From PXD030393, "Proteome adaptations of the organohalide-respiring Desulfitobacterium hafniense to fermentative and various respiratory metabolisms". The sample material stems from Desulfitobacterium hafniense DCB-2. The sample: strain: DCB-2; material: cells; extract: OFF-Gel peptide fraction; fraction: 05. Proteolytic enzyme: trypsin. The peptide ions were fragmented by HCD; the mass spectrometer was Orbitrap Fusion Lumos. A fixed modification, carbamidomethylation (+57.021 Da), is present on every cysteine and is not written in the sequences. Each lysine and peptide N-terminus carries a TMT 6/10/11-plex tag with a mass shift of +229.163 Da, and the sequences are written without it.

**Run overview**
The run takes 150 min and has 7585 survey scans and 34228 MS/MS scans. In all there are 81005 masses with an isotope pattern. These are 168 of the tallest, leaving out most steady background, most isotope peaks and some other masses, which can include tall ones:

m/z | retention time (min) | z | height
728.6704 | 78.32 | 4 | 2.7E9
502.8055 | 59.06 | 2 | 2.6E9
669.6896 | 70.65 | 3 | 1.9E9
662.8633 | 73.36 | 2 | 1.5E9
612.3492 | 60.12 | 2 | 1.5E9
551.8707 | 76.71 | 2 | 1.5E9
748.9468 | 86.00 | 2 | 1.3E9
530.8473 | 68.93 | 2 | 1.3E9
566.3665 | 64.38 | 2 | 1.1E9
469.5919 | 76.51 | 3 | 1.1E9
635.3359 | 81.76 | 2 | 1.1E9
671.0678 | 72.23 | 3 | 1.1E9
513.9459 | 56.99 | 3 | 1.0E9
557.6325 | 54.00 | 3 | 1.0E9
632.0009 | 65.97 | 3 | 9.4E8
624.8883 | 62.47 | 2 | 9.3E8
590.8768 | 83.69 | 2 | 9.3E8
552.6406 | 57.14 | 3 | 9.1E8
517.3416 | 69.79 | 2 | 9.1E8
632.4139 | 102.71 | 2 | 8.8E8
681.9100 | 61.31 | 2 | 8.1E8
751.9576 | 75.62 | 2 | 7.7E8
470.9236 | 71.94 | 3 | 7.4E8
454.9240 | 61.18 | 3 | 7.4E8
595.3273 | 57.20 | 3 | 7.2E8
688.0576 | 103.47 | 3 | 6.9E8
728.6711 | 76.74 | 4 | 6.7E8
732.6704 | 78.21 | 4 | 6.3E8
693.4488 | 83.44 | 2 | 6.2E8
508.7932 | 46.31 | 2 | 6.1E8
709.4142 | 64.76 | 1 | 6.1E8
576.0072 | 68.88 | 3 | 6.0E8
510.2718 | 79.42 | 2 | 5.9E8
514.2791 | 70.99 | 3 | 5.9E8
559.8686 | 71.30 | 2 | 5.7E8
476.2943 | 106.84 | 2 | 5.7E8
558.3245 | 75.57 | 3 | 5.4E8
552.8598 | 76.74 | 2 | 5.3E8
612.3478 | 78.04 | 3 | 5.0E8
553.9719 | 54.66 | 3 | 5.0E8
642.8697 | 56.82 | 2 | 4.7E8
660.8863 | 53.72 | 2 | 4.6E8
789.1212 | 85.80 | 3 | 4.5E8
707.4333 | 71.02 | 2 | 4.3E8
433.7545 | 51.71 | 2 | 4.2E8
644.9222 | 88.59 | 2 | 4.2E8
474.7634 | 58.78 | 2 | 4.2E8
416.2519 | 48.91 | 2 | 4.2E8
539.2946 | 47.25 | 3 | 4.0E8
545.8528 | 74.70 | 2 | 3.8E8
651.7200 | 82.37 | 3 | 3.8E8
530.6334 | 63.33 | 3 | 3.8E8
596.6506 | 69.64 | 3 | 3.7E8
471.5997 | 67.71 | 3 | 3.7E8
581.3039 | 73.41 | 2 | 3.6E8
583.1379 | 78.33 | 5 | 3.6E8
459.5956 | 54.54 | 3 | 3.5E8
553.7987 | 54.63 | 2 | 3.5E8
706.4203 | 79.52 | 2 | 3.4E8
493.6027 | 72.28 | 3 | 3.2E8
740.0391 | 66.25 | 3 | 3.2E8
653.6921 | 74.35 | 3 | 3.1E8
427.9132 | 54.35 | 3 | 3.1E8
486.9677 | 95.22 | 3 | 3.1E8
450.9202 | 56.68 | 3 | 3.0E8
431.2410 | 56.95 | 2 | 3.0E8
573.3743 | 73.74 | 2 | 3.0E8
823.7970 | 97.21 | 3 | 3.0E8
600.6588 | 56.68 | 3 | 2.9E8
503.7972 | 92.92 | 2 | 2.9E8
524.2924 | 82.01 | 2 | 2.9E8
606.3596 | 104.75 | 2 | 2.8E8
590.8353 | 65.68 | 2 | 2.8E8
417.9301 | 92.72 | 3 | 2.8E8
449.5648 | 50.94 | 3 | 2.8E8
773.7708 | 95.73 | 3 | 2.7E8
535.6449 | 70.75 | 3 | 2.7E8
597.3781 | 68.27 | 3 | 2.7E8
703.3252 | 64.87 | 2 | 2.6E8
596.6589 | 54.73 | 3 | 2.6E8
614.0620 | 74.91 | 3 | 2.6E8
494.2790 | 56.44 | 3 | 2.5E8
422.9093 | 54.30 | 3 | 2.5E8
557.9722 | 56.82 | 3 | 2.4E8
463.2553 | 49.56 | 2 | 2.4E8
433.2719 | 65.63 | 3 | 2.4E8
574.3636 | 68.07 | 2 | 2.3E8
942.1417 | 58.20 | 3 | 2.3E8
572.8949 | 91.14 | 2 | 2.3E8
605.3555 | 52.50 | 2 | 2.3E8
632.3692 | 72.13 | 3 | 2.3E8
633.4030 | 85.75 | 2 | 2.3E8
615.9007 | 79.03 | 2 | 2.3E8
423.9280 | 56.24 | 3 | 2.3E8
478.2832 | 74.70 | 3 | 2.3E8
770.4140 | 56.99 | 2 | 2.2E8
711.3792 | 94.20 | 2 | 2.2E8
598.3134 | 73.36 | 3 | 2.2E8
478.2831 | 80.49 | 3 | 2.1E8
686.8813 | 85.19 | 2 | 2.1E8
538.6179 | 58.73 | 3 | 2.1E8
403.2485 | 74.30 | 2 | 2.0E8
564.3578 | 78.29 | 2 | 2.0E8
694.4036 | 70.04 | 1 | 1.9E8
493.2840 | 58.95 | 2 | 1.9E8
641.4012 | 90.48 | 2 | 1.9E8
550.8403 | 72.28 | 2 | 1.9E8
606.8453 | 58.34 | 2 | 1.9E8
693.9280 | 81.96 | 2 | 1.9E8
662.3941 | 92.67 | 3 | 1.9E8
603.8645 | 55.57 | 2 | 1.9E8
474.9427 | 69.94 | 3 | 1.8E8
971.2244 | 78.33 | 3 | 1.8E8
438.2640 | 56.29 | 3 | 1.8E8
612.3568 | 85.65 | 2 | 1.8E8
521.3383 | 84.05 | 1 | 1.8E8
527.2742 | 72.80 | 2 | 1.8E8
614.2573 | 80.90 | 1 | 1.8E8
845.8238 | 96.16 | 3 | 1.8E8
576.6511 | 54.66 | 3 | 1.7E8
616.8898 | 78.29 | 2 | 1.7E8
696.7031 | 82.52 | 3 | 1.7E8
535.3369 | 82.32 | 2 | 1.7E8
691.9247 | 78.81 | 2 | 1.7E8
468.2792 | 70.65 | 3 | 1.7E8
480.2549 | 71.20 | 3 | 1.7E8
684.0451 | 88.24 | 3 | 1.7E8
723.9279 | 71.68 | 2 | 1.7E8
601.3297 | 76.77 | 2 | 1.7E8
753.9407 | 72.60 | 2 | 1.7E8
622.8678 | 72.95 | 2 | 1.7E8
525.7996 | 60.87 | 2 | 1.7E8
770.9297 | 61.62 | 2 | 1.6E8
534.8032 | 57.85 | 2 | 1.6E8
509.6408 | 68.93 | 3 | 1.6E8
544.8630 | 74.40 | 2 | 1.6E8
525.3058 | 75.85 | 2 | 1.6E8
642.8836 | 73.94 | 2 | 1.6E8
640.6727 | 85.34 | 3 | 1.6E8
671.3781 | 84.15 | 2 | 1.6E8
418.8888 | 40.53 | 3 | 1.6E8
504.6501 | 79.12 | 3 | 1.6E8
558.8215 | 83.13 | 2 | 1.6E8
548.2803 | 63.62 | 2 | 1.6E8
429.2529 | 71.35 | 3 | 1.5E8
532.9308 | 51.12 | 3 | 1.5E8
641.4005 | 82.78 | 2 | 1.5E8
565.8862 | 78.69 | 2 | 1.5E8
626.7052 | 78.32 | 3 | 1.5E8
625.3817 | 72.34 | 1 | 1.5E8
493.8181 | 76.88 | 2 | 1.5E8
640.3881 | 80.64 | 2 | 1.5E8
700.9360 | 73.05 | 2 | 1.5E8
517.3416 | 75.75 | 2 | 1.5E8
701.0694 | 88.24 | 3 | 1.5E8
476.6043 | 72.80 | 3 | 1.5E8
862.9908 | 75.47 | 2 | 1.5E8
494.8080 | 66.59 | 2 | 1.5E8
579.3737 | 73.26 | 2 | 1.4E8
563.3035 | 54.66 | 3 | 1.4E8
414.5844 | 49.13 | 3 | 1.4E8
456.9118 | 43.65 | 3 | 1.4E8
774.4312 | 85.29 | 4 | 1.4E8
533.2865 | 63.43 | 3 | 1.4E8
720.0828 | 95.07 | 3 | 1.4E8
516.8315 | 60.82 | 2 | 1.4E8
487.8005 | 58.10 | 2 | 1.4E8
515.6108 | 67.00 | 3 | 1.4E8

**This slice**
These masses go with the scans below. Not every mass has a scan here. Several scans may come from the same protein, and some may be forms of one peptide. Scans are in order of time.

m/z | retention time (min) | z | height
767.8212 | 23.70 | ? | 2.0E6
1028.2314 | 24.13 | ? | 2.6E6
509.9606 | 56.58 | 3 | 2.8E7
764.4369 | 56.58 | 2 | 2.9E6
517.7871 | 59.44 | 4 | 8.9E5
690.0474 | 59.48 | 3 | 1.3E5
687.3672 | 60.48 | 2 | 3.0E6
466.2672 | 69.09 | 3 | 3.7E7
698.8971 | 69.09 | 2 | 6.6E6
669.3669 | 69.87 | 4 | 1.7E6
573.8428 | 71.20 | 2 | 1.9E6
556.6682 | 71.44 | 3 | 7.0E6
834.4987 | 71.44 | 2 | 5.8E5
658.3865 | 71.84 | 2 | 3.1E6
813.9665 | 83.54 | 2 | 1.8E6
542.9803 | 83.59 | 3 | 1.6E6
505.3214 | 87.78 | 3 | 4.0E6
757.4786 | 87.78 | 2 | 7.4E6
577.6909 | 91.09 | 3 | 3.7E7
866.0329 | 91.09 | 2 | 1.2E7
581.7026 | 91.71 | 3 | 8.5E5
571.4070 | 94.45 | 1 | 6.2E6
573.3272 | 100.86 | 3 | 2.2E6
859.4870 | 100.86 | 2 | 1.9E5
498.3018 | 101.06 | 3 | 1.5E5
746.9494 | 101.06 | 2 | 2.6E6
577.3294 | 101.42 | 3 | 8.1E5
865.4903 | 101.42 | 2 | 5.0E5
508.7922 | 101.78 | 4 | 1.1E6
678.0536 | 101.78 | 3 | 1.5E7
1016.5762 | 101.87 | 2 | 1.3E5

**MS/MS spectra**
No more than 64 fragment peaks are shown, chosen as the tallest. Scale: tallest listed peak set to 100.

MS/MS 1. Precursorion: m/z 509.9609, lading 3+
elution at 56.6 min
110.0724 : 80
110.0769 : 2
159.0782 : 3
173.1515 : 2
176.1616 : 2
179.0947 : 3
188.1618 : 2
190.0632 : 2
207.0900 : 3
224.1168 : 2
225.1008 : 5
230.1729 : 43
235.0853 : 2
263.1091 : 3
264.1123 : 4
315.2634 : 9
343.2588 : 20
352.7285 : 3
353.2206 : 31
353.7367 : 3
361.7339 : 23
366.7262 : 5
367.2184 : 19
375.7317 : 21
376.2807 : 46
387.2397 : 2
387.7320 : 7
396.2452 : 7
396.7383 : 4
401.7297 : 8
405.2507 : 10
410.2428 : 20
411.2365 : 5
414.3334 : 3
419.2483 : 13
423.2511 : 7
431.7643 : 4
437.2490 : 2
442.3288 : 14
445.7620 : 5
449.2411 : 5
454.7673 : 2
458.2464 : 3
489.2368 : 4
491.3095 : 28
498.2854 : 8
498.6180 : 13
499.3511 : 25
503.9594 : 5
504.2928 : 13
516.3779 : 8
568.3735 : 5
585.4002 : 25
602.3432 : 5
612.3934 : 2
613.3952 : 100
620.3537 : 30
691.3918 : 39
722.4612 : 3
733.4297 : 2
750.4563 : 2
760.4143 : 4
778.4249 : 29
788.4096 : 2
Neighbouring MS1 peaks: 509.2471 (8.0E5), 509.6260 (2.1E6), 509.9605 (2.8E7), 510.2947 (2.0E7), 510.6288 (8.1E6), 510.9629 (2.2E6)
First choice: LVGNHSAEDK
Conf.: secure, 99%
Peak annotations:
  110.0724 imm. H
  159.0782 SA internal
  207.0900 HS-H2O internal
  225.1008 HS internal
  230.1729 tag ion
  315.2634 a1
  343.2588 b1
  366.7262 b5-H2O 2+
  367.2184 b5-NH3 2+
  375.7317 b5 2+
  376.2807 y1
  410.2428 b6-H2O 2+
  414.3334 a2
  419.2483 b6 2+
  442.3288 b2
  445.7620 b7-H2O 2+
  449.2411 y6-H2O 2+
  454.7673 b7 2+
  458.2464 y6 2+
  491.3095 y2
  499.3511 b3
  503.9594 precursor-H2O 3+
  585.4002 a4
  602.3432 y3-H2O
  613.3952 b4
  620.3537 y3
  691.3918 y4
  722.4612 a5
  733.4297 b5-NH3
  750.4563 b5
  760.4143 y5-H2O
  778.4249 y5

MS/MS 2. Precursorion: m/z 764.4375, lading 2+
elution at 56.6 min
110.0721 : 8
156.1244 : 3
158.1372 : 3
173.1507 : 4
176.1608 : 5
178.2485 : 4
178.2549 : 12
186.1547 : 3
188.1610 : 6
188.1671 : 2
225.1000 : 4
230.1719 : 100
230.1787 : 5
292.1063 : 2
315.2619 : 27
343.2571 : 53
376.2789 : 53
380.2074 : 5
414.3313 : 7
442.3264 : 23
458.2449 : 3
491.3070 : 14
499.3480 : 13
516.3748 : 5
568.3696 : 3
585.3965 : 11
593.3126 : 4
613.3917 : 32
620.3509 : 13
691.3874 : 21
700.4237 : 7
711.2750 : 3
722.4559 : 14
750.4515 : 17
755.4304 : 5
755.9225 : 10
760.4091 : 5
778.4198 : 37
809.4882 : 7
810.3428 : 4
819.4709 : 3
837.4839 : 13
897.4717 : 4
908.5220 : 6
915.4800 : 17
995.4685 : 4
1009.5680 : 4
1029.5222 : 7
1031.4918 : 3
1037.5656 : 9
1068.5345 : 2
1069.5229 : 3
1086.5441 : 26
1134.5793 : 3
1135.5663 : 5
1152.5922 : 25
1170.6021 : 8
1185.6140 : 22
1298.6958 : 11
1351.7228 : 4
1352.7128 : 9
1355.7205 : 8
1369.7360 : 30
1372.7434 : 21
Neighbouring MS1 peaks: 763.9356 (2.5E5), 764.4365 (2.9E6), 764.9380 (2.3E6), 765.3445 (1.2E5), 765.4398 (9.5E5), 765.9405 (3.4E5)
Same neutral mass as scan 1, in a different charge state and at about the same time. Shared peaks include that scan's b4, b5, y1, y2, y3, y4, y5 and y6 2+.
First choice: LVGNHSAEDK
Conf.: secure, 99%
Peak annotations:
  110.0721 imm. H
  225.1000 HS internal
  230.1719 tag ion
  315.2619 a1
  343.2571 b1
  376.2789 y1
  414.3313 a2
  442.3264 b2
  458.2449 y6 2+
  491.3070 y2
  499.3480 b3
  585.3965 a4
  593.3126 y9 2+
  613.3917 b4
  620.3509 y3
  691.3874 y4
  722.4559 a5
  750.4515 b5
  755.4304 precursor-H2O 2+
  755.9225 precursor-NH3 2+
  760.4091 y5-H2O
  778.4198 y5
  809.4882 a6
  819.4709 b6-H2O
  837.4839 b6
  897.4717 y6-H2O
  908.5220 b7
  915.4800 y6
  1009.5680 a8
  1029.5222 y7
  1037.5656 b8
  1068.5345 y8-H2O
  1069.5229 y8-NH3
  1086.5441 y8
  1134.5793 b9-H2O
  1135.5663 b9-NH3
  1152.5922 b9
  1185.6140 y9

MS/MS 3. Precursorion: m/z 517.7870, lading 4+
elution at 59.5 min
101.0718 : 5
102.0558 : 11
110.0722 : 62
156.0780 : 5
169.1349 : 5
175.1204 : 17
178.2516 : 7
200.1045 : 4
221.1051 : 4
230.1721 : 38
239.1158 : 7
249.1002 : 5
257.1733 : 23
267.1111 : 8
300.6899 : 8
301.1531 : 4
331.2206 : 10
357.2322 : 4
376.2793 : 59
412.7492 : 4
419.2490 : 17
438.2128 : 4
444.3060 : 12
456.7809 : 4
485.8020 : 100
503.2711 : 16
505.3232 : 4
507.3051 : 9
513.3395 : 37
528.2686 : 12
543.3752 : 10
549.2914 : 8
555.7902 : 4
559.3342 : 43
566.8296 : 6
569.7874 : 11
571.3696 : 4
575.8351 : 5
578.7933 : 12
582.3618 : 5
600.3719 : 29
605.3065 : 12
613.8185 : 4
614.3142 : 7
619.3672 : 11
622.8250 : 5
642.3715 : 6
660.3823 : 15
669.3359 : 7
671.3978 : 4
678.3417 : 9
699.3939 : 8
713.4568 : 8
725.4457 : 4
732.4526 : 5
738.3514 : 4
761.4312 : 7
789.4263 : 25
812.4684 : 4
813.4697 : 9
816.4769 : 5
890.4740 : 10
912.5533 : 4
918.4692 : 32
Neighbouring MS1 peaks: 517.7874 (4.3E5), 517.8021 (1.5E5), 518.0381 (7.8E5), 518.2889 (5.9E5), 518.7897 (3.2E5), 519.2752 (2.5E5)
First choice: TIDTEEHTAQLSHK
Conf.: secure, 99%
Peak annotations:
  101.0718 imm. Q
  102.0558 imm. E
  110.0722 imm. H
  200.1045 AQ internal
  221.1051 HT-H2O internal
  230.1721 tag ion
  239.1158 HT internal
  249.1002 EH-H2O internal
  257.1733 y2 2+
  267.1111 EH internal
  300.6899 y3 2+
  301.1531 TAQ internal
  331.2206 b1
  357.2322 y4 2+
  376.2793 y1
  412.7492 y5-NH3 2+
  438.2128 HTAQ internal
  444.3060 b2
  456.7809 y6 2+
  507.3051 y7 2+
  513.3395 y2
  528.2686 b7 2+
  559.3342 b3
  566.8296 y8-H2O 2+
  569.7874 b8-H2O 2+
  575.8351 y8 2+
  578.7933 b8 2+
  582.3618 y3-H2O
  600.3719 y3
  605.3065 b9-H2O 2+
  614.3142 b9 2+
  642.3715 b4-H2O
  660.3823 b4
  669.3359 b10-H2O 2+
  678.3417 b10 2+
  713.4568 y4
  761.4312 a5
  789.4263 b5
  890.4740 a6
  912.5533 y6
  918.4692 b6

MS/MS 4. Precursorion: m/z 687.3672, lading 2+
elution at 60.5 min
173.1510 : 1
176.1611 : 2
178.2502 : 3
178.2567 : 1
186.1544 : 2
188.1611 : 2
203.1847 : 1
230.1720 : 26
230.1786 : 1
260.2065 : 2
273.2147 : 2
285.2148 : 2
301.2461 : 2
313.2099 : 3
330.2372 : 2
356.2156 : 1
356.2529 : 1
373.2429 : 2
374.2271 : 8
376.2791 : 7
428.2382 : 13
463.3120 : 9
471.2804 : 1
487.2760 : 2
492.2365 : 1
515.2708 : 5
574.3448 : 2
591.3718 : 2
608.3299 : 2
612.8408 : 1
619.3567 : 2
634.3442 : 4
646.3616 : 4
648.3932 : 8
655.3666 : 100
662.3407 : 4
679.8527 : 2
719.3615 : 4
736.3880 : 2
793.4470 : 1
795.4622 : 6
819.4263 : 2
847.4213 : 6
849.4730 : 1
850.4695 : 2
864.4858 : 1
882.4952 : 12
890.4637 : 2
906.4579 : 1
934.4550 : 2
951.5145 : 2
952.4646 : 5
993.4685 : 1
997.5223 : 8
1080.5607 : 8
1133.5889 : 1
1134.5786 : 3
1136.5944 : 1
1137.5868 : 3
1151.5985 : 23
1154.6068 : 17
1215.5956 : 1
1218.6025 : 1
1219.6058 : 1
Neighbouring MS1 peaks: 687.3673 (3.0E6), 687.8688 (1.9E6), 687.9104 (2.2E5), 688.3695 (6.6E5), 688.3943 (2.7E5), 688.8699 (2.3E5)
First choice: M(ox)DSFGQSK
Conf.: secure, 99%
Peak annotations:
  230.1720 tag ion
  376.2791 y1
  428.2382 b2-CH4SO
  463.3120 y2
  492.2365 b2
  515.2708 b3-CH4SO
  574.3448 y3-NH3
  591.3718 y3
  648.3932 y4
  655.3666 precursor-CH4SO 2+
  662.3407 b4-CH4SO
  719.3615 b5-CH4SO
  795.4622 y5
  847.4213 b6-CH4SO
  864.4858 y6-H2O
  882.4952 y6
  934.4550 b7-CH4SO
  997.5223 y7

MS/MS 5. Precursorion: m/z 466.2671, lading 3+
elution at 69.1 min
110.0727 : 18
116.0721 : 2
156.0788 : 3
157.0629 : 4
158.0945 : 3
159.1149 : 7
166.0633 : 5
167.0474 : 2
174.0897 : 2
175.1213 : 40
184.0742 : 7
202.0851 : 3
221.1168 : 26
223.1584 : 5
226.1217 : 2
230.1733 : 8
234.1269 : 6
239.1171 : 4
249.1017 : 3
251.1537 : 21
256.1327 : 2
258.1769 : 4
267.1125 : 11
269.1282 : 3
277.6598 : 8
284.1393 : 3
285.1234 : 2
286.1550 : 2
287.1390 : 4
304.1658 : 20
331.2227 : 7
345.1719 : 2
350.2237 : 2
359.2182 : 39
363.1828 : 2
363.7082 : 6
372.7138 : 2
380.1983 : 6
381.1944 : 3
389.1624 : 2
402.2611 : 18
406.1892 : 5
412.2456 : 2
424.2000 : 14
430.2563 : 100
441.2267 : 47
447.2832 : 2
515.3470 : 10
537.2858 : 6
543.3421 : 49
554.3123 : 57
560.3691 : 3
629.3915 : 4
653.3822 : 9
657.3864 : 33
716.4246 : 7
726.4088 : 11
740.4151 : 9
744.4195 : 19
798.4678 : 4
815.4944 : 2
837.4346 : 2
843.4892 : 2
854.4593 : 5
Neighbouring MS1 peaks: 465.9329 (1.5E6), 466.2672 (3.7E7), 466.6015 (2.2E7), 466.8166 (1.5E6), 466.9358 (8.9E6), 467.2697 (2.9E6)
First choice: EAINSVLHER
Conf.: secure, 99%
Peak annotations:
  110.0727 imm. H
  158.0945 y1-NH3
  174.0897 NS-CO internal
  175.1213 y1
  184.0742 NS-H2O internal
  202.0851 NS internal
  221.1168 y3 2+
  223.1584 LH-CO internal
  230.1733 tag ion
  239.1171 HE-CO internal
  249.1017 HE-H2O internal
  251.1537 LH internal
  267.1125 HE internal
  277.6598 y4 2+
  286.1550 y2-H2O
  287.1390 y2-NH3
  304.1658 y2
  331.2227 a1
  350.2237 VLH internal
  359.2182 b1
  380.1983 LHE internal
  402.2611 a2
  412.2456 b2-H2O
  424.2000 y3-NH3
  430.2563 b2
  441.2267 y3
  515.3470 a3
  537.2858 y4-NH3
  543.3421 b3
  554.3123 y4
  629.3915 a4
  653.3822 y5
  657.3864 b4
  716.4246 a5
  726.4088 b5-H2O
  740.4151 y6
  744.4195 b5
  815.4944 a6
  837.4346 y7-NH3
  843.4892 b6
  854.4593 y7

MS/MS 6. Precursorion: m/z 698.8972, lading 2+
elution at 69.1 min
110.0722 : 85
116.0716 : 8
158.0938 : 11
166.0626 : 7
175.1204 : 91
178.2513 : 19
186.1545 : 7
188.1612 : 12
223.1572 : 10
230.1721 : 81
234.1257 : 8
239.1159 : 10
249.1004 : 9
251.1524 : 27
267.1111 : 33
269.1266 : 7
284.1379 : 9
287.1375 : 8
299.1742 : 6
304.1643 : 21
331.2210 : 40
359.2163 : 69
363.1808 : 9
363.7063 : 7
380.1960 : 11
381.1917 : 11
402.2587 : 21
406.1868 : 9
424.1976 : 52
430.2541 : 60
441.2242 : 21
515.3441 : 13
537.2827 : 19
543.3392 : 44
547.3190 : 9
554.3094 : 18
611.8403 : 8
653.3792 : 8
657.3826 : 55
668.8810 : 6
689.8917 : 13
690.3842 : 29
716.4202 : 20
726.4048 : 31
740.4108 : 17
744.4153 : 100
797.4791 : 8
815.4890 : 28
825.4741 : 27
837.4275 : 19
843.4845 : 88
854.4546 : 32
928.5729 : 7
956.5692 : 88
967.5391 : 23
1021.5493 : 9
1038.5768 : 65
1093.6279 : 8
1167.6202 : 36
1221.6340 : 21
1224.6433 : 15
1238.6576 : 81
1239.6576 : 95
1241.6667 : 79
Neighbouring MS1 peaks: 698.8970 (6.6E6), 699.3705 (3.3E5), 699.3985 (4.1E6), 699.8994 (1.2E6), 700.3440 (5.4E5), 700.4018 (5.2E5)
Same neutral mass as scan 5, in a different charge state and at about the same time. Recurring here: scan 5's b6, y1, y2, y3, y4, y5, y6 and y7.
First choice: EAINSVLHER
Conf.: secure, 99%
Peak annotations:
  110.0722 imm. H
  158.0938 y1-NH3
  175.1204 y1
  223.1572 LH-CO internal
  230.1721 tag ion
  239.1159 HE-CO internal
  249.1004 HE-H2O internal
  251.1524 LH internal
  267.1111 HE internal
  287.1375 y2-NH3
  299.1742 AIN internal
  304.1643 y2
  331.2210 a1
  359.2163 b1
  380.1960 LHE internal
  402.2587 a2
  424.1976 y3-NH3
  430.2541 b2
  441.2242 y3
  515.3441 a3
  537.2827 y4-NH3
  543.3392 b3
  547.3190 b8 2+
  554.3094 y4
  611.8403 b9 2+
  653.3792 y5
  657.3826 b4
  689.8917 precursor-H2O 2+
  690.3842 precursor-NH3 2+
  716.4202 a5
  726.4048 b5-H2O
  740.4108 y6
  744.4153 b5
  815.4890 a6
  825.4741 b6-H2O
  837.4275 y7-NH3
  843.4845 b6
  854.4546 y7
  928.5729 a7
  956.5692 b7
  967.5391 y8
  1021.5493 y9-NH3
  1038.5768 y9
  1093.6279 b8

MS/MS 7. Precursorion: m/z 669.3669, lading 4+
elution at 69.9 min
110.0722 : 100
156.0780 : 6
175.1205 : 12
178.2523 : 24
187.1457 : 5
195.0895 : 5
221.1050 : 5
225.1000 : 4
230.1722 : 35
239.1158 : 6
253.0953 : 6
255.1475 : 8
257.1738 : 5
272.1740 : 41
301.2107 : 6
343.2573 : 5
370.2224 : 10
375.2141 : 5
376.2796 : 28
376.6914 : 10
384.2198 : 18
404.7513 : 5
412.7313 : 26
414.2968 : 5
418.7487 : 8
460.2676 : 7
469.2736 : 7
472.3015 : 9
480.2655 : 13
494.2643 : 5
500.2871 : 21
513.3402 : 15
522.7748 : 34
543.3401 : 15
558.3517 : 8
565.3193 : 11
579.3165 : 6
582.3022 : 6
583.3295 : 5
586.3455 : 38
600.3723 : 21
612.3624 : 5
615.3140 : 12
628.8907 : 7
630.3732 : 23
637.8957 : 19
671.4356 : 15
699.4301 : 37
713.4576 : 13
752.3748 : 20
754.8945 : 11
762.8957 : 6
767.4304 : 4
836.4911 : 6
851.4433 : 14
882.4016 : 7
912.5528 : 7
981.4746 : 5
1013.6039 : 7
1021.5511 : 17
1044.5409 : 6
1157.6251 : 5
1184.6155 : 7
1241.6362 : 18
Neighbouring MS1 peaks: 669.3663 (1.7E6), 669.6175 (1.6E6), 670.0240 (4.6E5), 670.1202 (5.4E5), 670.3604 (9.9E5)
Relative to scan 3, the neutral mass is about 606.32 Da heavier. Recurring here: scan 3's y1, y2, y2 2+, y3, y4 and y6.
First choice: IENIHTIDTEEHTAQLSHK
Conf.: secure, 99%
Peak annotations:
  110.0722 imm. H
  221.1050 HT-H2O internal
  225.1000 SH internal
  230.1722 tag ion
  239.1158 HT internal
  257.1738 y2 2+
  343.2573 b1
  376.2796 y1
  418.7487 b5 2+
  460.2676 b6-H2O 2+
  469.2736 b6 2+
  472.3015 b2
  513.3402 y2
  558.3517 a3
  583.3295 b8 2+
  586.3455 b3
  600.3723 y3
  671.4356 a4
  699.4301 b4
  713.4576 y4
  762.8957 b11 2+
  836.4911 b5
  912.5528 y6
  1013.6039 y7
Likely interfering peptide: AIESHGYGLVHDVEPR, charge 3, m/z 670.03; its peaks: y1 175.1205, y2 272.1740, b2 414.2968, y4 500.2871, b3 543.3401, y5 615.3140, b4 630.3732, y6 752.3748, b5 767.4304, y7 851.4433, y9 1021.5511, b8 1044.5409, b9 1157.6251, y10 1184.6155, y11 1241.6362

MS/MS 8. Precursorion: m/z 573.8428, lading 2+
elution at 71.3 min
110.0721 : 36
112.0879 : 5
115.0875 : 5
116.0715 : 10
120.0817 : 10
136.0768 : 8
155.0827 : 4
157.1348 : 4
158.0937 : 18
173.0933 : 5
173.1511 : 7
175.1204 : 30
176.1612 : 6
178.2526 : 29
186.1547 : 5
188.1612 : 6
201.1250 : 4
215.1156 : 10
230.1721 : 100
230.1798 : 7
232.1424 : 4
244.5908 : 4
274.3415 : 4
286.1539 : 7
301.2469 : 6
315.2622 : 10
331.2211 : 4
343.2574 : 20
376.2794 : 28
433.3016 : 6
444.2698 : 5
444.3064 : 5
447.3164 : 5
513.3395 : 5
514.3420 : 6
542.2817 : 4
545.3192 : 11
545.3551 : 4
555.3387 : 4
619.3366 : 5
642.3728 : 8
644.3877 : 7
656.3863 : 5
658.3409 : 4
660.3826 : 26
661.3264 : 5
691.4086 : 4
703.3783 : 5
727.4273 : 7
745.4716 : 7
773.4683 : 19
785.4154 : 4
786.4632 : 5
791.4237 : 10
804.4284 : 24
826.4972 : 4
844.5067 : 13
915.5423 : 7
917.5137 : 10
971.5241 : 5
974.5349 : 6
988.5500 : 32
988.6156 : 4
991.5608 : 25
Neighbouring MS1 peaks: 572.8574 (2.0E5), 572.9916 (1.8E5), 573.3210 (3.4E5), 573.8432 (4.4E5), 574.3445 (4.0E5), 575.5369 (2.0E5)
First choice: LTESLAAGR
Conf.: secure, 99%
Peak annotations:
  112.0879 imm. R-NH3
  158.0937 y1-NH3
  175.1204 y1
  215.1156 y2-NH3
  230.1721 tag ion
  232.1424 y2
  286.1539 y3-NH3
  315.2622 a1
  343.2574 b1
  444.3064 b2
  545.3551 a3
  555.3387 b3-H2O
  642.3728 b4-H2O
  660.3826 b4
  703.3783 y7
  745.4716 a5
  773.4683 b5
  804.4284 y8
  826.4972 b6-H2O
  844.5067 b6
  915.5423 b7

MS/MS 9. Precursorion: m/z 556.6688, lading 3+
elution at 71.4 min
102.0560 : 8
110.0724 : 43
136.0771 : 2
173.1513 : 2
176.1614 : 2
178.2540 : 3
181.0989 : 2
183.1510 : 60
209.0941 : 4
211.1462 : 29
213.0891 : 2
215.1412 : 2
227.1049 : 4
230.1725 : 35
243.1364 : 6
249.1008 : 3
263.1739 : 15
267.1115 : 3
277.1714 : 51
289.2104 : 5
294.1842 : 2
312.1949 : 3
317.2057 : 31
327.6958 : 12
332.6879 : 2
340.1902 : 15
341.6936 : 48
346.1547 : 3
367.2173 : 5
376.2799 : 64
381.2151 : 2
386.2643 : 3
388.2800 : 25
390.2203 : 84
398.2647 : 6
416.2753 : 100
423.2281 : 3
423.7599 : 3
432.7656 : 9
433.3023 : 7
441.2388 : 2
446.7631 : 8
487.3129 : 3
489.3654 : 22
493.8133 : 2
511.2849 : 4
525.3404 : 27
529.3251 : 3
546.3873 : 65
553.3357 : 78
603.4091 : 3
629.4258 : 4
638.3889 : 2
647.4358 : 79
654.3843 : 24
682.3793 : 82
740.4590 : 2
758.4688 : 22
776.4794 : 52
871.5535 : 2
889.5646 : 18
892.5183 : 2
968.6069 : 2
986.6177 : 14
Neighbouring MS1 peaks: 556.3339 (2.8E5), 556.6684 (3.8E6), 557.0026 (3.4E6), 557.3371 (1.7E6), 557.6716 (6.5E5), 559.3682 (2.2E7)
First choice: SVHEPLQ(deam)TGLK
Conf.: secure, 99%
Peak annotations:
  102.0560 imm. E
  110.0724 imm. H
  183.1510 PL-CO internal
  209.0941 EP-H2O internal
  211.1462 PL internal
  215.1412 LQ(deam)-CO internal
  227.1049 EP internal
  230.1725 tag ion
  243.1364 LQ(deam) internal
  249.1008 HE-H2O internal
  267.1115 HE internal
  277.1714 b3 2+
  289.2104 a1
  317.2057 b1
  332.6879 b4-H2O 2+
  340.1902 EPL internal
  341.6936 b4 2+
  376.2799 y1
  381.2151 b5-H2O 2+
  388.2800 a2
  390.2203 b5 2+
  398.2647 b2-H2O
  416.2753 b2
  441.2388 PLQ(deam)T internal
  446.7631 b6 2+
  489.3654 y2
  493.8133 y7 2+
  511.2849 b7 2+
  525.3404 a3
  546.3873 y3
  553.3357 b3
  629.4258 y4-H2O
  647.4358 y4
  654.3843 a4
  682.3793 b4
  758.4688 y5-H2O
  776.4794 y5
  871.5535 y6-H2O
  889.5646 y6
  892.5183 b6
  968.6069 y7-H2O
  986.6177 y7

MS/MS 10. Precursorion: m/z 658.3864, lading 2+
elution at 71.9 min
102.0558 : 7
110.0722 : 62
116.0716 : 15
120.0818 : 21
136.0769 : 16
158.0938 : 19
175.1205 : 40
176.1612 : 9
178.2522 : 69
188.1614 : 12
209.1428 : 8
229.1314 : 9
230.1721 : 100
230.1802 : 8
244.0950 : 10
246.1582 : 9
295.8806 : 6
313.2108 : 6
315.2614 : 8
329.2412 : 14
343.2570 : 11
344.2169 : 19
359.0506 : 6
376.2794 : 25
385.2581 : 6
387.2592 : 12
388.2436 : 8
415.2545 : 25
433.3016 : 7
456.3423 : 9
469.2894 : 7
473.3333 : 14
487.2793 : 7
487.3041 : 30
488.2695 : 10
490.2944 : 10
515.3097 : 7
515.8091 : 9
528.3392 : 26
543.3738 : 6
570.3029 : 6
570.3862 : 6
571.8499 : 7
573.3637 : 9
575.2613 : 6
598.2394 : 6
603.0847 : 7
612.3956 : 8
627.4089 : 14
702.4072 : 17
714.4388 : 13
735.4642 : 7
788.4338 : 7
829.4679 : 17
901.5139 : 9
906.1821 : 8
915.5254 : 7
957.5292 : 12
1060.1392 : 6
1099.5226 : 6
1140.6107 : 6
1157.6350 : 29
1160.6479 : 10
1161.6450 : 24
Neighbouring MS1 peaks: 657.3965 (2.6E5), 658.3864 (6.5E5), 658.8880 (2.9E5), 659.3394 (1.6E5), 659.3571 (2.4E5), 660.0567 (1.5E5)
First choice: NALVSDQLAR
Conf.: secure, 99%
Peak annotations:
  158.0938 y1-NH3
  175.1205 y1
  229.1314 y2-NH3
  230.1721 tag ion
  246.1582 y2
  344.2169 b1
  387.2592 a2
  415.2545 b2
  469.2894 y4-H2O
  487.3041 y4
  528.3392 b3
  627.4089 b4
  714.4388 b5
  788.4338 y7
  829.4679 b6
  901.5139 y8
  957.5292 b7

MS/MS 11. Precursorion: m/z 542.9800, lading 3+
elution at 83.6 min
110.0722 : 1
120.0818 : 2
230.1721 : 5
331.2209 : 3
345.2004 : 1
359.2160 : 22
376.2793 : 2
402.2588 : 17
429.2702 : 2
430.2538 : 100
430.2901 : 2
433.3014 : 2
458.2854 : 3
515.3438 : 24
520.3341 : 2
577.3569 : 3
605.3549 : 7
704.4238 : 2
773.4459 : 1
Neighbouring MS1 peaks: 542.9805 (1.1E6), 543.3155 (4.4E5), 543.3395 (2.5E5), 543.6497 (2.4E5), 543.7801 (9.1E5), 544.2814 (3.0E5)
First choice: DLFVSTGTGSGK
Conf.: probable, 90%
Peak annotations:
  120.0818 imm. F
  230.1721 tag ion
  345.2004 b1
  376.2793 y1
  430.2901 a2
  433.3014 y2
  458.2854 b2
  520.3341 y3
  577.3569 y4
  605.3549 b3
  704.4238 b4
  773.4459 b5-H2O

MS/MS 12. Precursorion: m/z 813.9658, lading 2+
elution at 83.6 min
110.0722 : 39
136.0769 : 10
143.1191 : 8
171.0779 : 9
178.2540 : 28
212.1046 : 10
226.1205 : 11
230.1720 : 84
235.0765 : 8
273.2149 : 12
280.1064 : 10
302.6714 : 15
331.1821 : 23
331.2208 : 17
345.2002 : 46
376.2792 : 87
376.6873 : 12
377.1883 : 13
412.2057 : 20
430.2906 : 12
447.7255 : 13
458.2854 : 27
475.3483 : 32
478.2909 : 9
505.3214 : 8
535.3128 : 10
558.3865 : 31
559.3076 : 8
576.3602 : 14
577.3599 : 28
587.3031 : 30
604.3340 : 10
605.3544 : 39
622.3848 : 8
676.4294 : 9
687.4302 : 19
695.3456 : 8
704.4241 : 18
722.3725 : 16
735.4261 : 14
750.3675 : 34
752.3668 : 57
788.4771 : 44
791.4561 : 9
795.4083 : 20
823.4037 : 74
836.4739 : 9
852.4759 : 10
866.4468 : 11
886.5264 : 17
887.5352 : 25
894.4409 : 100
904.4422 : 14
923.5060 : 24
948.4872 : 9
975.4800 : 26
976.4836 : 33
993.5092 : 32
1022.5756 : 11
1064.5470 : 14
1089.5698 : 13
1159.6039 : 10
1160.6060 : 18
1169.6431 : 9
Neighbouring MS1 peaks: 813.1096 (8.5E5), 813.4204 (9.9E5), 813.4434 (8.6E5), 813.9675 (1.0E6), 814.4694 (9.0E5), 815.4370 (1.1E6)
The same neutral mass as scan 11, in a different charge state and at about the same time. Recurring here: scan 11's b1, b2, b3, b4, y1 and y4.
First choice: DLFVSTGTGSGK
Conf.: secure, 99%
Peak annotations:
  230.1720 tag ion
  345.2002 b1
  376.2792 y1
  430.2906 a2
  458.2854 b2
  577.3599 y4
  605.3544 b3
  676.4294 a4
  704.4241 b4
  735.4261 y6
  791.4561 b5
  836.4739 y7
  923.5060 y8
  1022.5756 y9
  1169.6431 y10
Likely interfering peptide: TFGCGAAVATSSM(ox)VTEM(ox)VK, charge 3, m/z 813.08; its peaks: y2 475.3483, b2 478.2909, b3 535.3128, y3 622.3848, b4 695.3456, b5 752.3668, b6 823.4037, y5 852.4759, b7 894.4409, b8 993.5092, b9 1064.5470

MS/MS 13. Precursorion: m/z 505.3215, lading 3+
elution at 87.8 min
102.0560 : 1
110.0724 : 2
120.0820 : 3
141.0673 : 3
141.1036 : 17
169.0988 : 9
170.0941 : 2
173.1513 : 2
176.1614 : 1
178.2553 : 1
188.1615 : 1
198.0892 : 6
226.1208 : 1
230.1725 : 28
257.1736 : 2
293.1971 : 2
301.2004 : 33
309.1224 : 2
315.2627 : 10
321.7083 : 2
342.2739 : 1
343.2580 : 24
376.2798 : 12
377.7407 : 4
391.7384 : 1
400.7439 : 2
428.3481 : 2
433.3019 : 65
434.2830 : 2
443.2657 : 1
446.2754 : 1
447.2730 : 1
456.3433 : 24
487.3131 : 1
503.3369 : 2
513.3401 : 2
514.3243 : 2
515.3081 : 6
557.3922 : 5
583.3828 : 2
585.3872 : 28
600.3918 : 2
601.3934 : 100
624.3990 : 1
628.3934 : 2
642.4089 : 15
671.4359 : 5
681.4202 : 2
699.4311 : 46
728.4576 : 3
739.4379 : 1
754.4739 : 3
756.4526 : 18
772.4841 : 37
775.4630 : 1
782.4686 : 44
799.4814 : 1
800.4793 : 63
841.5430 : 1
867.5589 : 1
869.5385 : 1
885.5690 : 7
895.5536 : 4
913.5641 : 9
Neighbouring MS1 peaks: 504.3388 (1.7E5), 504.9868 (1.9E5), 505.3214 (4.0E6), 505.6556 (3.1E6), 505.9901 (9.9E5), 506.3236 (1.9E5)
First choice: ILEGGTLPAGK
Conf.: secure, 99%
Peak annotations:
  102.0560 imm. E
  141.1036 PA-CO internal
  169.0988 PA internal
  226.1208 PAG internal
  230.1725 tag ion
  301.2004 y4 2+
  315.2627 a1
  343.2580 b1
  376.2798 y1
  428.3481 a2
  433.3019 y2
  456.3433 b2
  487.3131 y3-NH3
  557.3922 a3
  583.3828 y4-H2O
  585.3872 b3
  601.3934 y4
  624.3990 b4-H2O
  642.4089 b4
  671.4359 a5
  681.4202 b5-H2O
  699.4311 b5
  772.4841 a6
  782.4686 b6-H2O
  800.4793 b6
  885.5690 a7
  895.5536 b7-H2O
  913.5641 b7

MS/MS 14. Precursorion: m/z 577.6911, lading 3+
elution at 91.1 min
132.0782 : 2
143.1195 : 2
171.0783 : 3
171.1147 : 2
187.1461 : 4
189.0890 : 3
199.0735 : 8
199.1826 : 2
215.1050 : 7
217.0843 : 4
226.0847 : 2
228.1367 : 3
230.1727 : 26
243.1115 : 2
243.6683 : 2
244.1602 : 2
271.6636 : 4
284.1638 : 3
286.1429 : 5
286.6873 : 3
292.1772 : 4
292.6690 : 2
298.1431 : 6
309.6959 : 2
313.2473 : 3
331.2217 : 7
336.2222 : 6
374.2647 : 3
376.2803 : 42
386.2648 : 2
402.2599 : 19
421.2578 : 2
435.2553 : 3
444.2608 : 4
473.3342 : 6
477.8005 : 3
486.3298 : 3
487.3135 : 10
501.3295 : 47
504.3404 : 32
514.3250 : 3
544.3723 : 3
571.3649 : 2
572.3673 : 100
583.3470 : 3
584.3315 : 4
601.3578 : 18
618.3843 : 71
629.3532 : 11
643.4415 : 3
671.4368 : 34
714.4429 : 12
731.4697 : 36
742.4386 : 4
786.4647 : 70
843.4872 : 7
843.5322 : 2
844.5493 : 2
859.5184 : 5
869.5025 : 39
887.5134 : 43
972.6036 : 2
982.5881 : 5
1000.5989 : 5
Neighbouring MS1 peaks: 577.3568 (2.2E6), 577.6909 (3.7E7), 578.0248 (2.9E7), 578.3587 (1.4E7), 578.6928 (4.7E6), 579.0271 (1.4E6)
First choice: TAVAVDTIINQK
Conf.: secure, 99%
Peak annotations:
  143.1195 AV-CO internal
  171.1147 AV internal
  189.0890 DT-CO internal
  199.0735 DT-H2O internal
  215.1050 VD internal
  217.0843 DT internal
  228.1367 IN internal
  230.1727 tag ion
  243.1115 NQ internal
  244.1602 y2-NH3 2+
  286.1429 AVD internal
  309.6959 y3 2+
  331.2217 b1
  374.2647 a2
  376.2803 y1
  402.2599 b2
  473.3342 a3
  486.3298 y2-H2O
  487.3135 y2-NH3
  501.3295 b3
  504.3404 y2
  544.3723 a4
  572.3673 b4
  601.3578 y3-NH3
  618.3843 y3
  643.4415 a5
  671.4368 b5
  714.4429 y4-NH3
  731.4697 y4
  786.4647 b6
  844.5493 y5
  859.5184 a7
  869.5025 b7-H2O
  887.5134 b7
  972.6036 a8
  982.5881 b8-H2O
  1000.5989 b8

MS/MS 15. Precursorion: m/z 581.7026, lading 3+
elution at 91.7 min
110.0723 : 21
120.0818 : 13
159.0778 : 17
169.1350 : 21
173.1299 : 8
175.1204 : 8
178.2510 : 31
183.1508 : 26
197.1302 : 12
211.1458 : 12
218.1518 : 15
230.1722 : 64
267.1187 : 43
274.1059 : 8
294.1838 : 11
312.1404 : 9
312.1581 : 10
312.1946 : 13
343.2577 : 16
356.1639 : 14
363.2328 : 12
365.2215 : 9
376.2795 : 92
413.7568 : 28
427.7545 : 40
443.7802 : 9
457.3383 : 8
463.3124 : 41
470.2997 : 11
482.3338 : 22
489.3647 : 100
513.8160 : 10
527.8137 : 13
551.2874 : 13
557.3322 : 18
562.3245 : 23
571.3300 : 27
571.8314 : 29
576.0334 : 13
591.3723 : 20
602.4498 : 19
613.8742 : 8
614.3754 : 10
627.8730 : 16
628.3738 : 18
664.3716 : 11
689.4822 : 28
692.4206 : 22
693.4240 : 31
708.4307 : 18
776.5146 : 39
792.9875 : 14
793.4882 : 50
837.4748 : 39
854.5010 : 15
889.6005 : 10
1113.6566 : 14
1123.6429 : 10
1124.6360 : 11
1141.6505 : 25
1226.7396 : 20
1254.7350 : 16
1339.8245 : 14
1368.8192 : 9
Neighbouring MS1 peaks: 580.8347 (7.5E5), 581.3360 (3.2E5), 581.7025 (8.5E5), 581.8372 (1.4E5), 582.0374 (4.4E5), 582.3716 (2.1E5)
First choice: LRPEEISSIIK
Conf.: secure, 99%
Peak annotations:
  230.1722 tag ion
  343.2577 b1
  363.2328 b4 2+
  376.2795 y1
  427.7545 b5 2+
  482.3338 b2-NH3
  489.3647 y2
  527.8137 b7 2+
  562.3245 b8-H2O 2+
  571.3300 b8 2+
  571.8314 b8 2+ isotope
  576.0334 precursor-NH3 3+
  602.4498 y3
  613.8742 y9-H2O 2+
  614.3754 y9-H2O 2+ isotope
  627.8730 b9 2+
  628.3738 b9 2+ isotope
  689.4822 y4
  708.4307 b4-NH3
  776.5146 y5
  837.4748 b5-NH3
  854.5010 b5
  889.6005 y6
  1113.6566 a8
  1123.6429 b8-H2O
  1124.6360 b8-NH3
  1141.6505 b8
  1226.7396 y9-H2O
  1254.7350 b9

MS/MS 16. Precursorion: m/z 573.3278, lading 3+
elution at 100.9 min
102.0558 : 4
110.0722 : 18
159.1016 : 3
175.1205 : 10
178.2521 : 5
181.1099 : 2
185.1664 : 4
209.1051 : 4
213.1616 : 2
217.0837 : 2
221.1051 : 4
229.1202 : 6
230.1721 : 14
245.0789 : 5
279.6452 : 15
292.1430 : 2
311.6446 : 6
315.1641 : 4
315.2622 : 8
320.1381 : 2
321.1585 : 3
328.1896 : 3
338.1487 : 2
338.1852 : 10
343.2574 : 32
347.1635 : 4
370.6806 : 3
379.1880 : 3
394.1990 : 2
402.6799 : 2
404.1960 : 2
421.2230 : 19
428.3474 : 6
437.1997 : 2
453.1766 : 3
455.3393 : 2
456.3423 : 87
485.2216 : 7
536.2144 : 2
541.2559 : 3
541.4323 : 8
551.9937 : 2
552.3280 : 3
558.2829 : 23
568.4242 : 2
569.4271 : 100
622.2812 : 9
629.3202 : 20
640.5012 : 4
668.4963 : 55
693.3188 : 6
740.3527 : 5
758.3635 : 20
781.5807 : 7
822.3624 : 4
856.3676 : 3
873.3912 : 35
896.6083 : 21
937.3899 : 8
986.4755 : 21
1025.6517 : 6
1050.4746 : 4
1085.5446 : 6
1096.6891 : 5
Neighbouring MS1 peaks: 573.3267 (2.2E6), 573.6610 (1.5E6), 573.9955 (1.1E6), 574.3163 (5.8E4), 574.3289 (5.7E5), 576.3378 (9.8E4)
First choice: LLIVLDEAHM(ox)YR
Conf.: secure, 99%
Peak annotations:
  102.0558 imm. E
  110.0722 imm. H
  175.1205 y1
  181.1099 AH-CO internal
  185.1664 IV-CO internal
  209.1051 AH internal
  213.1616 IV internal
  217.0837 DE-CO internal
  229.1202 LD internal
  230.1721 tag ion
  245.0789 DE internal
  279.6452 y4-CH4SO 2+
  311.6446 y4 2+
  315.1641 y5-CH4SO 2+
  315.2622 a1
  320.1381 EAH-H2O internal
  321.1585 y2-NH3
  328.1896 VLD internal
  338.1487 EAH internal
  338.1852 y2
  343.2574 b1
  347.1635 y5 2+
  402.6799 y6-H2O 2+
  421.2230 y3-CH4SO
  428.3474 a2
  453.1766 DEAH internal
  456.3423 b2
  485.2216 y3
  541.4323 a3
  551.9937 precursor-CH4SO 3+
  552.3280 precursor-CH4SO 3+ isotope
  558.2829 y4-CH4SO
  569.4271 b3
  622.2812 y4
  629.3202 y5-CH4SO
  640.5012 a4
  668.4963 b4
  693.3188 y5
  758.3635 y6-CH4SO
  781.5807 b5
  822.3624 y6
  873.3912 y7-CH4SO
  896.6083 b6
  937.3899 y7
  986.4755 y8-CH4SO
  1025.6517 b7
  1050.4746 y8
  1085.5446 y9-CH4SO
  1096.6891 b8

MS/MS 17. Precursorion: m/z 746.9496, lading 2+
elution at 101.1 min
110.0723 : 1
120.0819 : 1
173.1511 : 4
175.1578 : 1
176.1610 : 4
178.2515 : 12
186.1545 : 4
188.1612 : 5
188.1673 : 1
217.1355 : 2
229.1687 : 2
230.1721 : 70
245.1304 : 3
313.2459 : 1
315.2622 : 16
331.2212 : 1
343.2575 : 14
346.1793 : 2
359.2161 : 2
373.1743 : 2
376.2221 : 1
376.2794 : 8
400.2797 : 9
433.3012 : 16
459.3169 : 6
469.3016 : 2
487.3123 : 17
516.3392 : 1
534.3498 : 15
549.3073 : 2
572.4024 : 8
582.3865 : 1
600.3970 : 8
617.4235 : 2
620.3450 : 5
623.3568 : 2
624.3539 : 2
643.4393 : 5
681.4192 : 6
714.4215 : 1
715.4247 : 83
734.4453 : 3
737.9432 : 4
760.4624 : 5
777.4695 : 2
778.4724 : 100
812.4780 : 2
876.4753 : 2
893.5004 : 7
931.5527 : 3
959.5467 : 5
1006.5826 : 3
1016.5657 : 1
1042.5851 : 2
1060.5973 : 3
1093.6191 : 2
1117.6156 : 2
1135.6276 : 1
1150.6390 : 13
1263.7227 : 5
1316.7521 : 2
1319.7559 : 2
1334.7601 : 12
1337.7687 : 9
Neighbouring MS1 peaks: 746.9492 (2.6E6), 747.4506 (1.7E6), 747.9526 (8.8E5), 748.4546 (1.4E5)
First choice: IGSLDPFTGK
Conf.: secure, 99%
Peak annotations:
  120.0819 imm. F
  217.1355 PF-CO internal
  230.1721 tag ion
  245.1304 PF internal
  315.2622 a1
  343.2575 b1
  346.1793 PFT internal
  373.1743 GSLD internal
  376.2794 y1
  400.2797 b2
  433.3012 y2
  459.3169 a3
  469.3016 b3-H2O
  487.3123 b3
  516.3392 y3-H2O
  534.3498 y3
  572.4024 a4
  582.3865 b4-H2O
  600.3970 b4
  681.4192 y4
  715.4247 b5
  737.9432 precursor-H2O 2+
  760.4624 y5-H2O
  778.4724 y5
  812.4780 b6
  876.4753 y6-NH3
  893.5004 y6
  931.5527 a7
  959.5467 b7
  1006.5826 y7
  1042.5851 b8-H2O
  1060.5973 b8
  1093.6191 y8
  1117.6156 b9
  1150.6390 y9

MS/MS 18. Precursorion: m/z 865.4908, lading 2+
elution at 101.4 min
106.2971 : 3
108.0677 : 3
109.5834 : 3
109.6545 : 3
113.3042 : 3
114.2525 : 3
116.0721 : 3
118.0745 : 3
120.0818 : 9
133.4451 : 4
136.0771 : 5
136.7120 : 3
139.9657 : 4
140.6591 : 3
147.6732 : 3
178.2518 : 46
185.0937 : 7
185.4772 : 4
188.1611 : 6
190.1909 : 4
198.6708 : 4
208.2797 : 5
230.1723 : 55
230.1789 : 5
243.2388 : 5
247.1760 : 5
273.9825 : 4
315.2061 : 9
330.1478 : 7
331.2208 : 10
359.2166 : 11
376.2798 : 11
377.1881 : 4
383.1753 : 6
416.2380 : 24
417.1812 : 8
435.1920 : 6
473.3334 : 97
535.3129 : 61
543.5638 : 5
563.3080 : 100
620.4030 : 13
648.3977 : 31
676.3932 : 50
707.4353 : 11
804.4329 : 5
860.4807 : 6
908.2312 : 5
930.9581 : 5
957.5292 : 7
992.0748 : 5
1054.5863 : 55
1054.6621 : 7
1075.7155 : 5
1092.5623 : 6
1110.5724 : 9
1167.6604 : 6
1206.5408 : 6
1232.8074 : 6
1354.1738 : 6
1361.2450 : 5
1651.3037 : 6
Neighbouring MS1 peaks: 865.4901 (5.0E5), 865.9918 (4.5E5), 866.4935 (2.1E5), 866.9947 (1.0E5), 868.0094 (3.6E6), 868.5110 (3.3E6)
First choice: EGFIPSYSFPK
Conf.: secure, 99%
Peak annotations:
  120.0818 imm. F
  136.0771 imm. Y
  185.0937 PS internal
  230.1723 tag ion
  331.2208 a1
  359.2166 b1
  376.2798 y1
  416.2380 b2
  435.1920 PSYS internal
  473.3334 y2
  535.3129 a3
  563.3080 b3
  620.4030 y3
  648.3977 a4
  676.3932 b4
  707.4353 y4
  860.4807 b6
  957.5292 y6
  1054.5863 y7
  1092.5623 b8-H2O
  1110.5724 b8

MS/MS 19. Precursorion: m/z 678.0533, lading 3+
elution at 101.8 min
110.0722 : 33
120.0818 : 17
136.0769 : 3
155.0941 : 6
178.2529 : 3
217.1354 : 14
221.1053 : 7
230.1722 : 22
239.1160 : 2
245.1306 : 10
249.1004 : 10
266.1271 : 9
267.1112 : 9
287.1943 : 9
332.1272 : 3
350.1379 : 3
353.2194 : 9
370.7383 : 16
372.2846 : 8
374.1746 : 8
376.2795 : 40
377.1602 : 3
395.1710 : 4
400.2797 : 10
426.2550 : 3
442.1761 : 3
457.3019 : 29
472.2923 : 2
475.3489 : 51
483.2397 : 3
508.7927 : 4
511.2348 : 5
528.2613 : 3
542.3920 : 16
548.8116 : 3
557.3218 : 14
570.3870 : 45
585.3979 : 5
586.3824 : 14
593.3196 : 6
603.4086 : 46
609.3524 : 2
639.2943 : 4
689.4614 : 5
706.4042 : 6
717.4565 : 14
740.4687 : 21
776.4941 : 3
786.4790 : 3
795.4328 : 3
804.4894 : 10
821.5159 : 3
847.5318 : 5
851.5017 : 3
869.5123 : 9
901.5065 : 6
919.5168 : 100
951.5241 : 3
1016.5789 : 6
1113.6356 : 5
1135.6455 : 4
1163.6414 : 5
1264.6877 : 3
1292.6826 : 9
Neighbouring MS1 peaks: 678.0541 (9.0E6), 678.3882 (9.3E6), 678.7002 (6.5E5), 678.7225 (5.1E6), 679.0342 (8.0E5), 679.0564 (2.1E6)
First choice: GLGIFSDPFEHQVK
Conf.: secure, 99%
Peak annotations:
  110.0722 imm. H
  120.0818 imm. F
  217.1354 PF-CO internal
  230.1722 tag ion
  239.1160 EH-CO internal
  245.1306 PF internal
  249.1004 EH-H2O internal
  266.1271 HQ internal
  267.1112 EH internal
  287.1943 b1
  332.1272 FSD-H2O internal
  350.1379 FSD internal
  370.7383 y4 2+
  372.2846 a2
  374.1746 PFE internal
  376.2795 y1
  377.1602 EHQ-H2O internal
  395.1710 EHQ internal
  400.2797 b2
  426.2550 y5-H2O 2+
  457.3019 b3
  475.3489 y2
  508.7927 y6 2+
  511.2348 PFEH internal
  542.3920 a4
  548.8116 y7-NH3 2+
  557.3218 y7 2+
  570.3870 b4
  585.3979 y3-H2O
  586.3824 y3-NH3
  603.4086 y3
  639.2943 PFEHQ internal
  689.4614 a5
  717.4565 b5
  740.4687 y4
  776.4941 a6
  786.4790 b6-H2O
  804.4894 b6
  851.5017 y5-H2O
  869.5123 y5
  901.5065 b7-H2O
  919.5168 b7
  1016.5789 b8
  1113.6356 y7
  1135.6455 a9
  1163.6414 b9
  1264.6877 a10
  1292.6826 b10

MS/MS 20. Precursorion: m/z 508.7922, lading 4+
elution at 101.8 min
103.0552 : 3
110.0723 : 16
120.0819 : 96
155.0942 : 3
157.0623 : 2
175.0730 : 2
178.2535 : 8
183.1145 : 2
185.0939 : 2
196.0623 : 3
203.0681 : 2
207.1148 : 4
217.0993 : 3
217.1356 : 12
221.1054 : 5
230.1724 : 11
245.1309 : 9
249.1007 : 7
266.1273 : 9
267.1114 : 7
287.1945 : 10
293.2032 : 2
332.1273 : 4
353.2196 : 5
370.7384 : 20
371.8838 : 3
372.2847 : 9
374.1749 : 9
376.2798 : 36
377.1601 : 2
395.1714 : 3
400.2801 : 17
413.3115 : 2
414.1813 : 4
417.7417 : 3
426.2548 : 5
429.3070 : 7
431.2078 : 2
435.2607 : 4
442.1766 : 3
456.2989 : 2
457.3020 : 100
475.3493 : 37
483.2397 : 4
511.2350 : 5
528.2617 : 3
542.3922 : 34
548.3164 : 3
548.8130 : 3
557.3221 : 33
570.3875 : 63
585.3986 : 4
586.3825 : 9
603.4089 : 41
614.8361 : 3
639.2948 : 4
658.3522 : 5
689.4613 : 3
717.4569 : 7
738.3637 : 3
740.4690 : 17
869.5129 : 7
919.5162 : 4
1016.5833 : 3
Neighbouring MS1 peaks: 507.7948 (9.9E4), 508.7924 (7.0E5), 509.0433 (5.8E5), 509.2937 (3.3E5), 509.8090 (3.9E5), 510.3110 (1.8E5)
The same neutral mass as scan 19, at another charge and at about the same time. The peaks in common include that scan's b7, y1, y2, y3, y4, y4 2+, y5 and y7 2+.
First choice: GLGIFSDPFEHQVK
Conf.: secure, 99%
Peak annotations:
  110.0723 imm. H
  120.0819 imm. F
  175.0730 SD-CO internal
  203.0681 SD internal
  217.1356 PF-CO internal
  230.1724 tag ion
  245.1309 PF internal
  249.1007 EH-H2O internal
  266.1273 HQ internal
  267.1114 EH internal
  287.1945 b1
  370.7384 y4 2+
  371.8838 y7 3+
  372.2847 a2
  374.1749 PFE internal
  376.2798 y1
  377.1601 EHQ-H2O internal
  395.1714 EHQ internal
  400.2801 b2
  414.1813 FEH internal
  426.2548 y5-H2O 2+
  429.3070 a3
  435.2607 y5 2+
  457.3020 b3
  475.3493 y2
  511.2350 PFEH internal
  542.3922 a4
  548.3164 y7-H2O 2+
  548.8130 y7-NH3 2+
  557.3221 y7 2+
  570.3875 b4
  585.3986 y3-H2O
  586.3825 y3-NH3
  603.4089 y3
  614.8361 y8 2+
  639.2948 PFEHQ internal
  658.3522 y9 2+
  689.4613 a5
  717.4569 b5
  738.3637 PFEHQV internal
  740.4690 y4
  869.5129 y5
  919.5162 b7
  1016.5833 y6

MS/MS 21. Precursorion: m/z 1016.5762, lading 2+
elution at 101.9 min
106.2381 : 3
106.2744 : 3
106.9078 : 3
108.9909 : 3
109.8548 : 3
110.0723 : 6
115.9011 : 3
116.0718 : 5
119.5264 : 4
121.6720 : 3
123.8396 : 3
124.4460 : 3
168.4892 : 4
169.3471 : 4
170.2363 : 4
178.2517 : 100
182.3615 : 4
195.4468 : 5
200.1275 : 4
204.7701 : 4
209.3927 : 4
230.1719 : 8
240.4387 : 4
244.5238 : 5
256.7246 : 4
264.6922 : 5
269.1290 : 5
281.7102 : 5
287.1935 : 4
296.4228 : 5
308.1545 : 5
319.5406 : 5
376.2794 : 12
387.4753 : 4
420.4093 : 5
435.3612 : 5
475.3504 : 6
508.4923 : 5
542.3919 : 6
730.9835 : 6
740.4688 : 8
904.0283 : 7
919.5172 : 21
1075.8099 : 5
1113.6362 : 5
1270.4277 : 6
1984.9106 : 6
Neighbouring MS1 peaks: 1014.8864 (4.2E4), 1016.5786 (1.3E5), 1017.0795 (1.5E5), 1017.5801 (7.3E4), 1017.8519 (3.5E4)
The same neutral mass as scan 19, in a different charge state and at about the same time. Shared peaks include that scan's b1, b7, y1, y2, y4 and y7.
First choice: GLGIFSDPFEHQVK
Conf.: probable, 90%
Peak annotations:
  110.0723 imm. H
  230.1719 tag ion
  287.1935 b1
  376.2794 y1
  475.3504 y2
  740.4688 y4
  919.5172 b7
  1113.6362 y7

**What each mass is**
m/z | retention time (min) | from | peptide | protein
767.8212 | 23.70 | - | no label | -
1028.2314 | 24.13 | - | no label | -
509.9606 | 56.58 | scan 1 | LVGNHSAEDK | DEAD/DEAH box helicase domain protein (B8FV51)
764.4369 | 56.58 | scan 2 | LVGNHSAEDK | DEAD/DEAH box helicase domain protein (B8FV51)
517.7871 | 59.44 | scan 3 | TIDTEEHTAQLSHK | DEAD/DEAH box helicase domain protein (B8FV51)
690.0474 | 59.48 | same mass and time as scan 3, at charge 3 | TIDTEEHTAQLSHK | DEAD/DEAH box helicase domain protein (B8FV51)
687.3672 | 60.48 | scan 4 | M(ox)DSFGQSK | DEAD/DEAH box helicase domain protein (B8FV51)
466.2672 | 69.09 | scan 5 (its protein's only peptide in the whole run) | EAINSVLHER | Putative transcriptional regulator, CopG family (B8G285) (rests on one peptide)
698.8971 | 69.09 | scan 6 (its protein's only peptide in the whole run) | EAINSVLHER | Putative transcriptional regulator, CopG family (B8G285) (rests on one peptide)
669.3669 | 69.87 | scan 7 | IENIHTIDTEEHTAQLSHK | DEAD/DEAH box helicase domain protein (B8FV51)
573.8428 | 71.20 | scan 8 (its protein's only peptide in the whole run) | LTESLAAGR | Acetolactate synthase (B8G118) (rests on one peptide)
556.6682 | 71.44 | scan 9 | SVHEPLQ(deam)TGLK | atpA
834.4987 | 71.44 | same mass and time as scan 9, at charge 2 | SVHEPLQ(deam)TGLK | atpA
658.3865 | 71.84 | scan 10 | NALVSDQLAR | DEAD/DEAH box helicase domain protein (B8FV51)
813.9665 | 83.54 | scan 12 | DLFVSTGTGSGK | DEAD/DEAH box helicase domain protein (B8FV51)
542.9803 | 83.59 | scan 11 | DLFVSTGTGSGK | DEAD/DEAH box helicase domain protein (B8FV51)
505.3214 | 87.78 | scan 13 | ILEGGTLPAGK | CheC domain protein (B8FST3)
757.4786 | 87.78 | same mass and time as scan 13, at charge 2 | ILEGGTLPAGK | CheC domain protein (B8FST3)
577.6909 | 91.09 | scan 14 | TAVAVDTIINQK | atpA
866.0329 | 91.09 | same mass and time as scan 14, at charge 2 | TAVAVDTIINQK | atpA
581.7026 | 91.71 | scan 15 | LRPEEISSIIK | atpA
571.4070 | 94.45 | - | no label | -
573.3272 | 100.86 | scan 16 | LLIVLDEAHM(ox)YR | DEAD/DEAH box helicase domain protein (B8FV51)
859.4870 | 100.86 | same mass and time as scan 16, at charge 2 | LLIVLDEAHM(ox)YR | DEAD/DEAH box helicase domain protein (B8FV51)
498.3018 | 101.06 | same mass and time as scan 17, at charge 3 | IGSLDPFTGK | DEAD/DEAH box helicase domain protein (B8FV51)
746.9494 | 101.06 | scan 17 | IGSLDPFTGK | DEAD/DEAH box helicase domain protein (B8FV51)
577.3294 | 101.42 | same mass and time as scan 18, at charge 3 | EGFIPSYSFPK | DEAD/DEAH box helicase domain protein (B8FV51)
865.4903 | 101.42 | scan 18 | EGFIPSYSFPK | DEAD/DEAH box helicase domain protein (B8FV51)
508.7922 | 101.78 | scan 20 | GLGIFSDPFEHQVK | DEAD/DEAH box helicase domain protein (B8FV51)
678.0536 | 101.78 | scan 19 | GLGIFSDPFEHQVK | DEAD/DEAH box helicase domain protein (B8FV51)
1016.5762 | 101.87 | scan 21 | GLGIFSDPFEHQVK | DEAD/DEAH box helicase domain protein (B8FV51)

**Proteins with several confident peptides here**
- Scans 1, 2, 3, 4, 7, 10, 11, 12, 16, 17, 18, 19, 20 and 21: 10 peptides of DEAD/DEAH box helicase domain protein (Dhaf_0631, B8FV51). These scans cover residues 91-104, 114-125, 162-171, 332-343, 639-648, 1050-1068, 1281-1291, 1444-1451 and 1539-1548 of its 1740 residues.
- Scans 9, 14 and 15: 3 peptides of ATP synthase subunit alpha (atpA, B8FZ36). These scans cover residues 3-13, 141-151 and 176-187 of its 502 residues.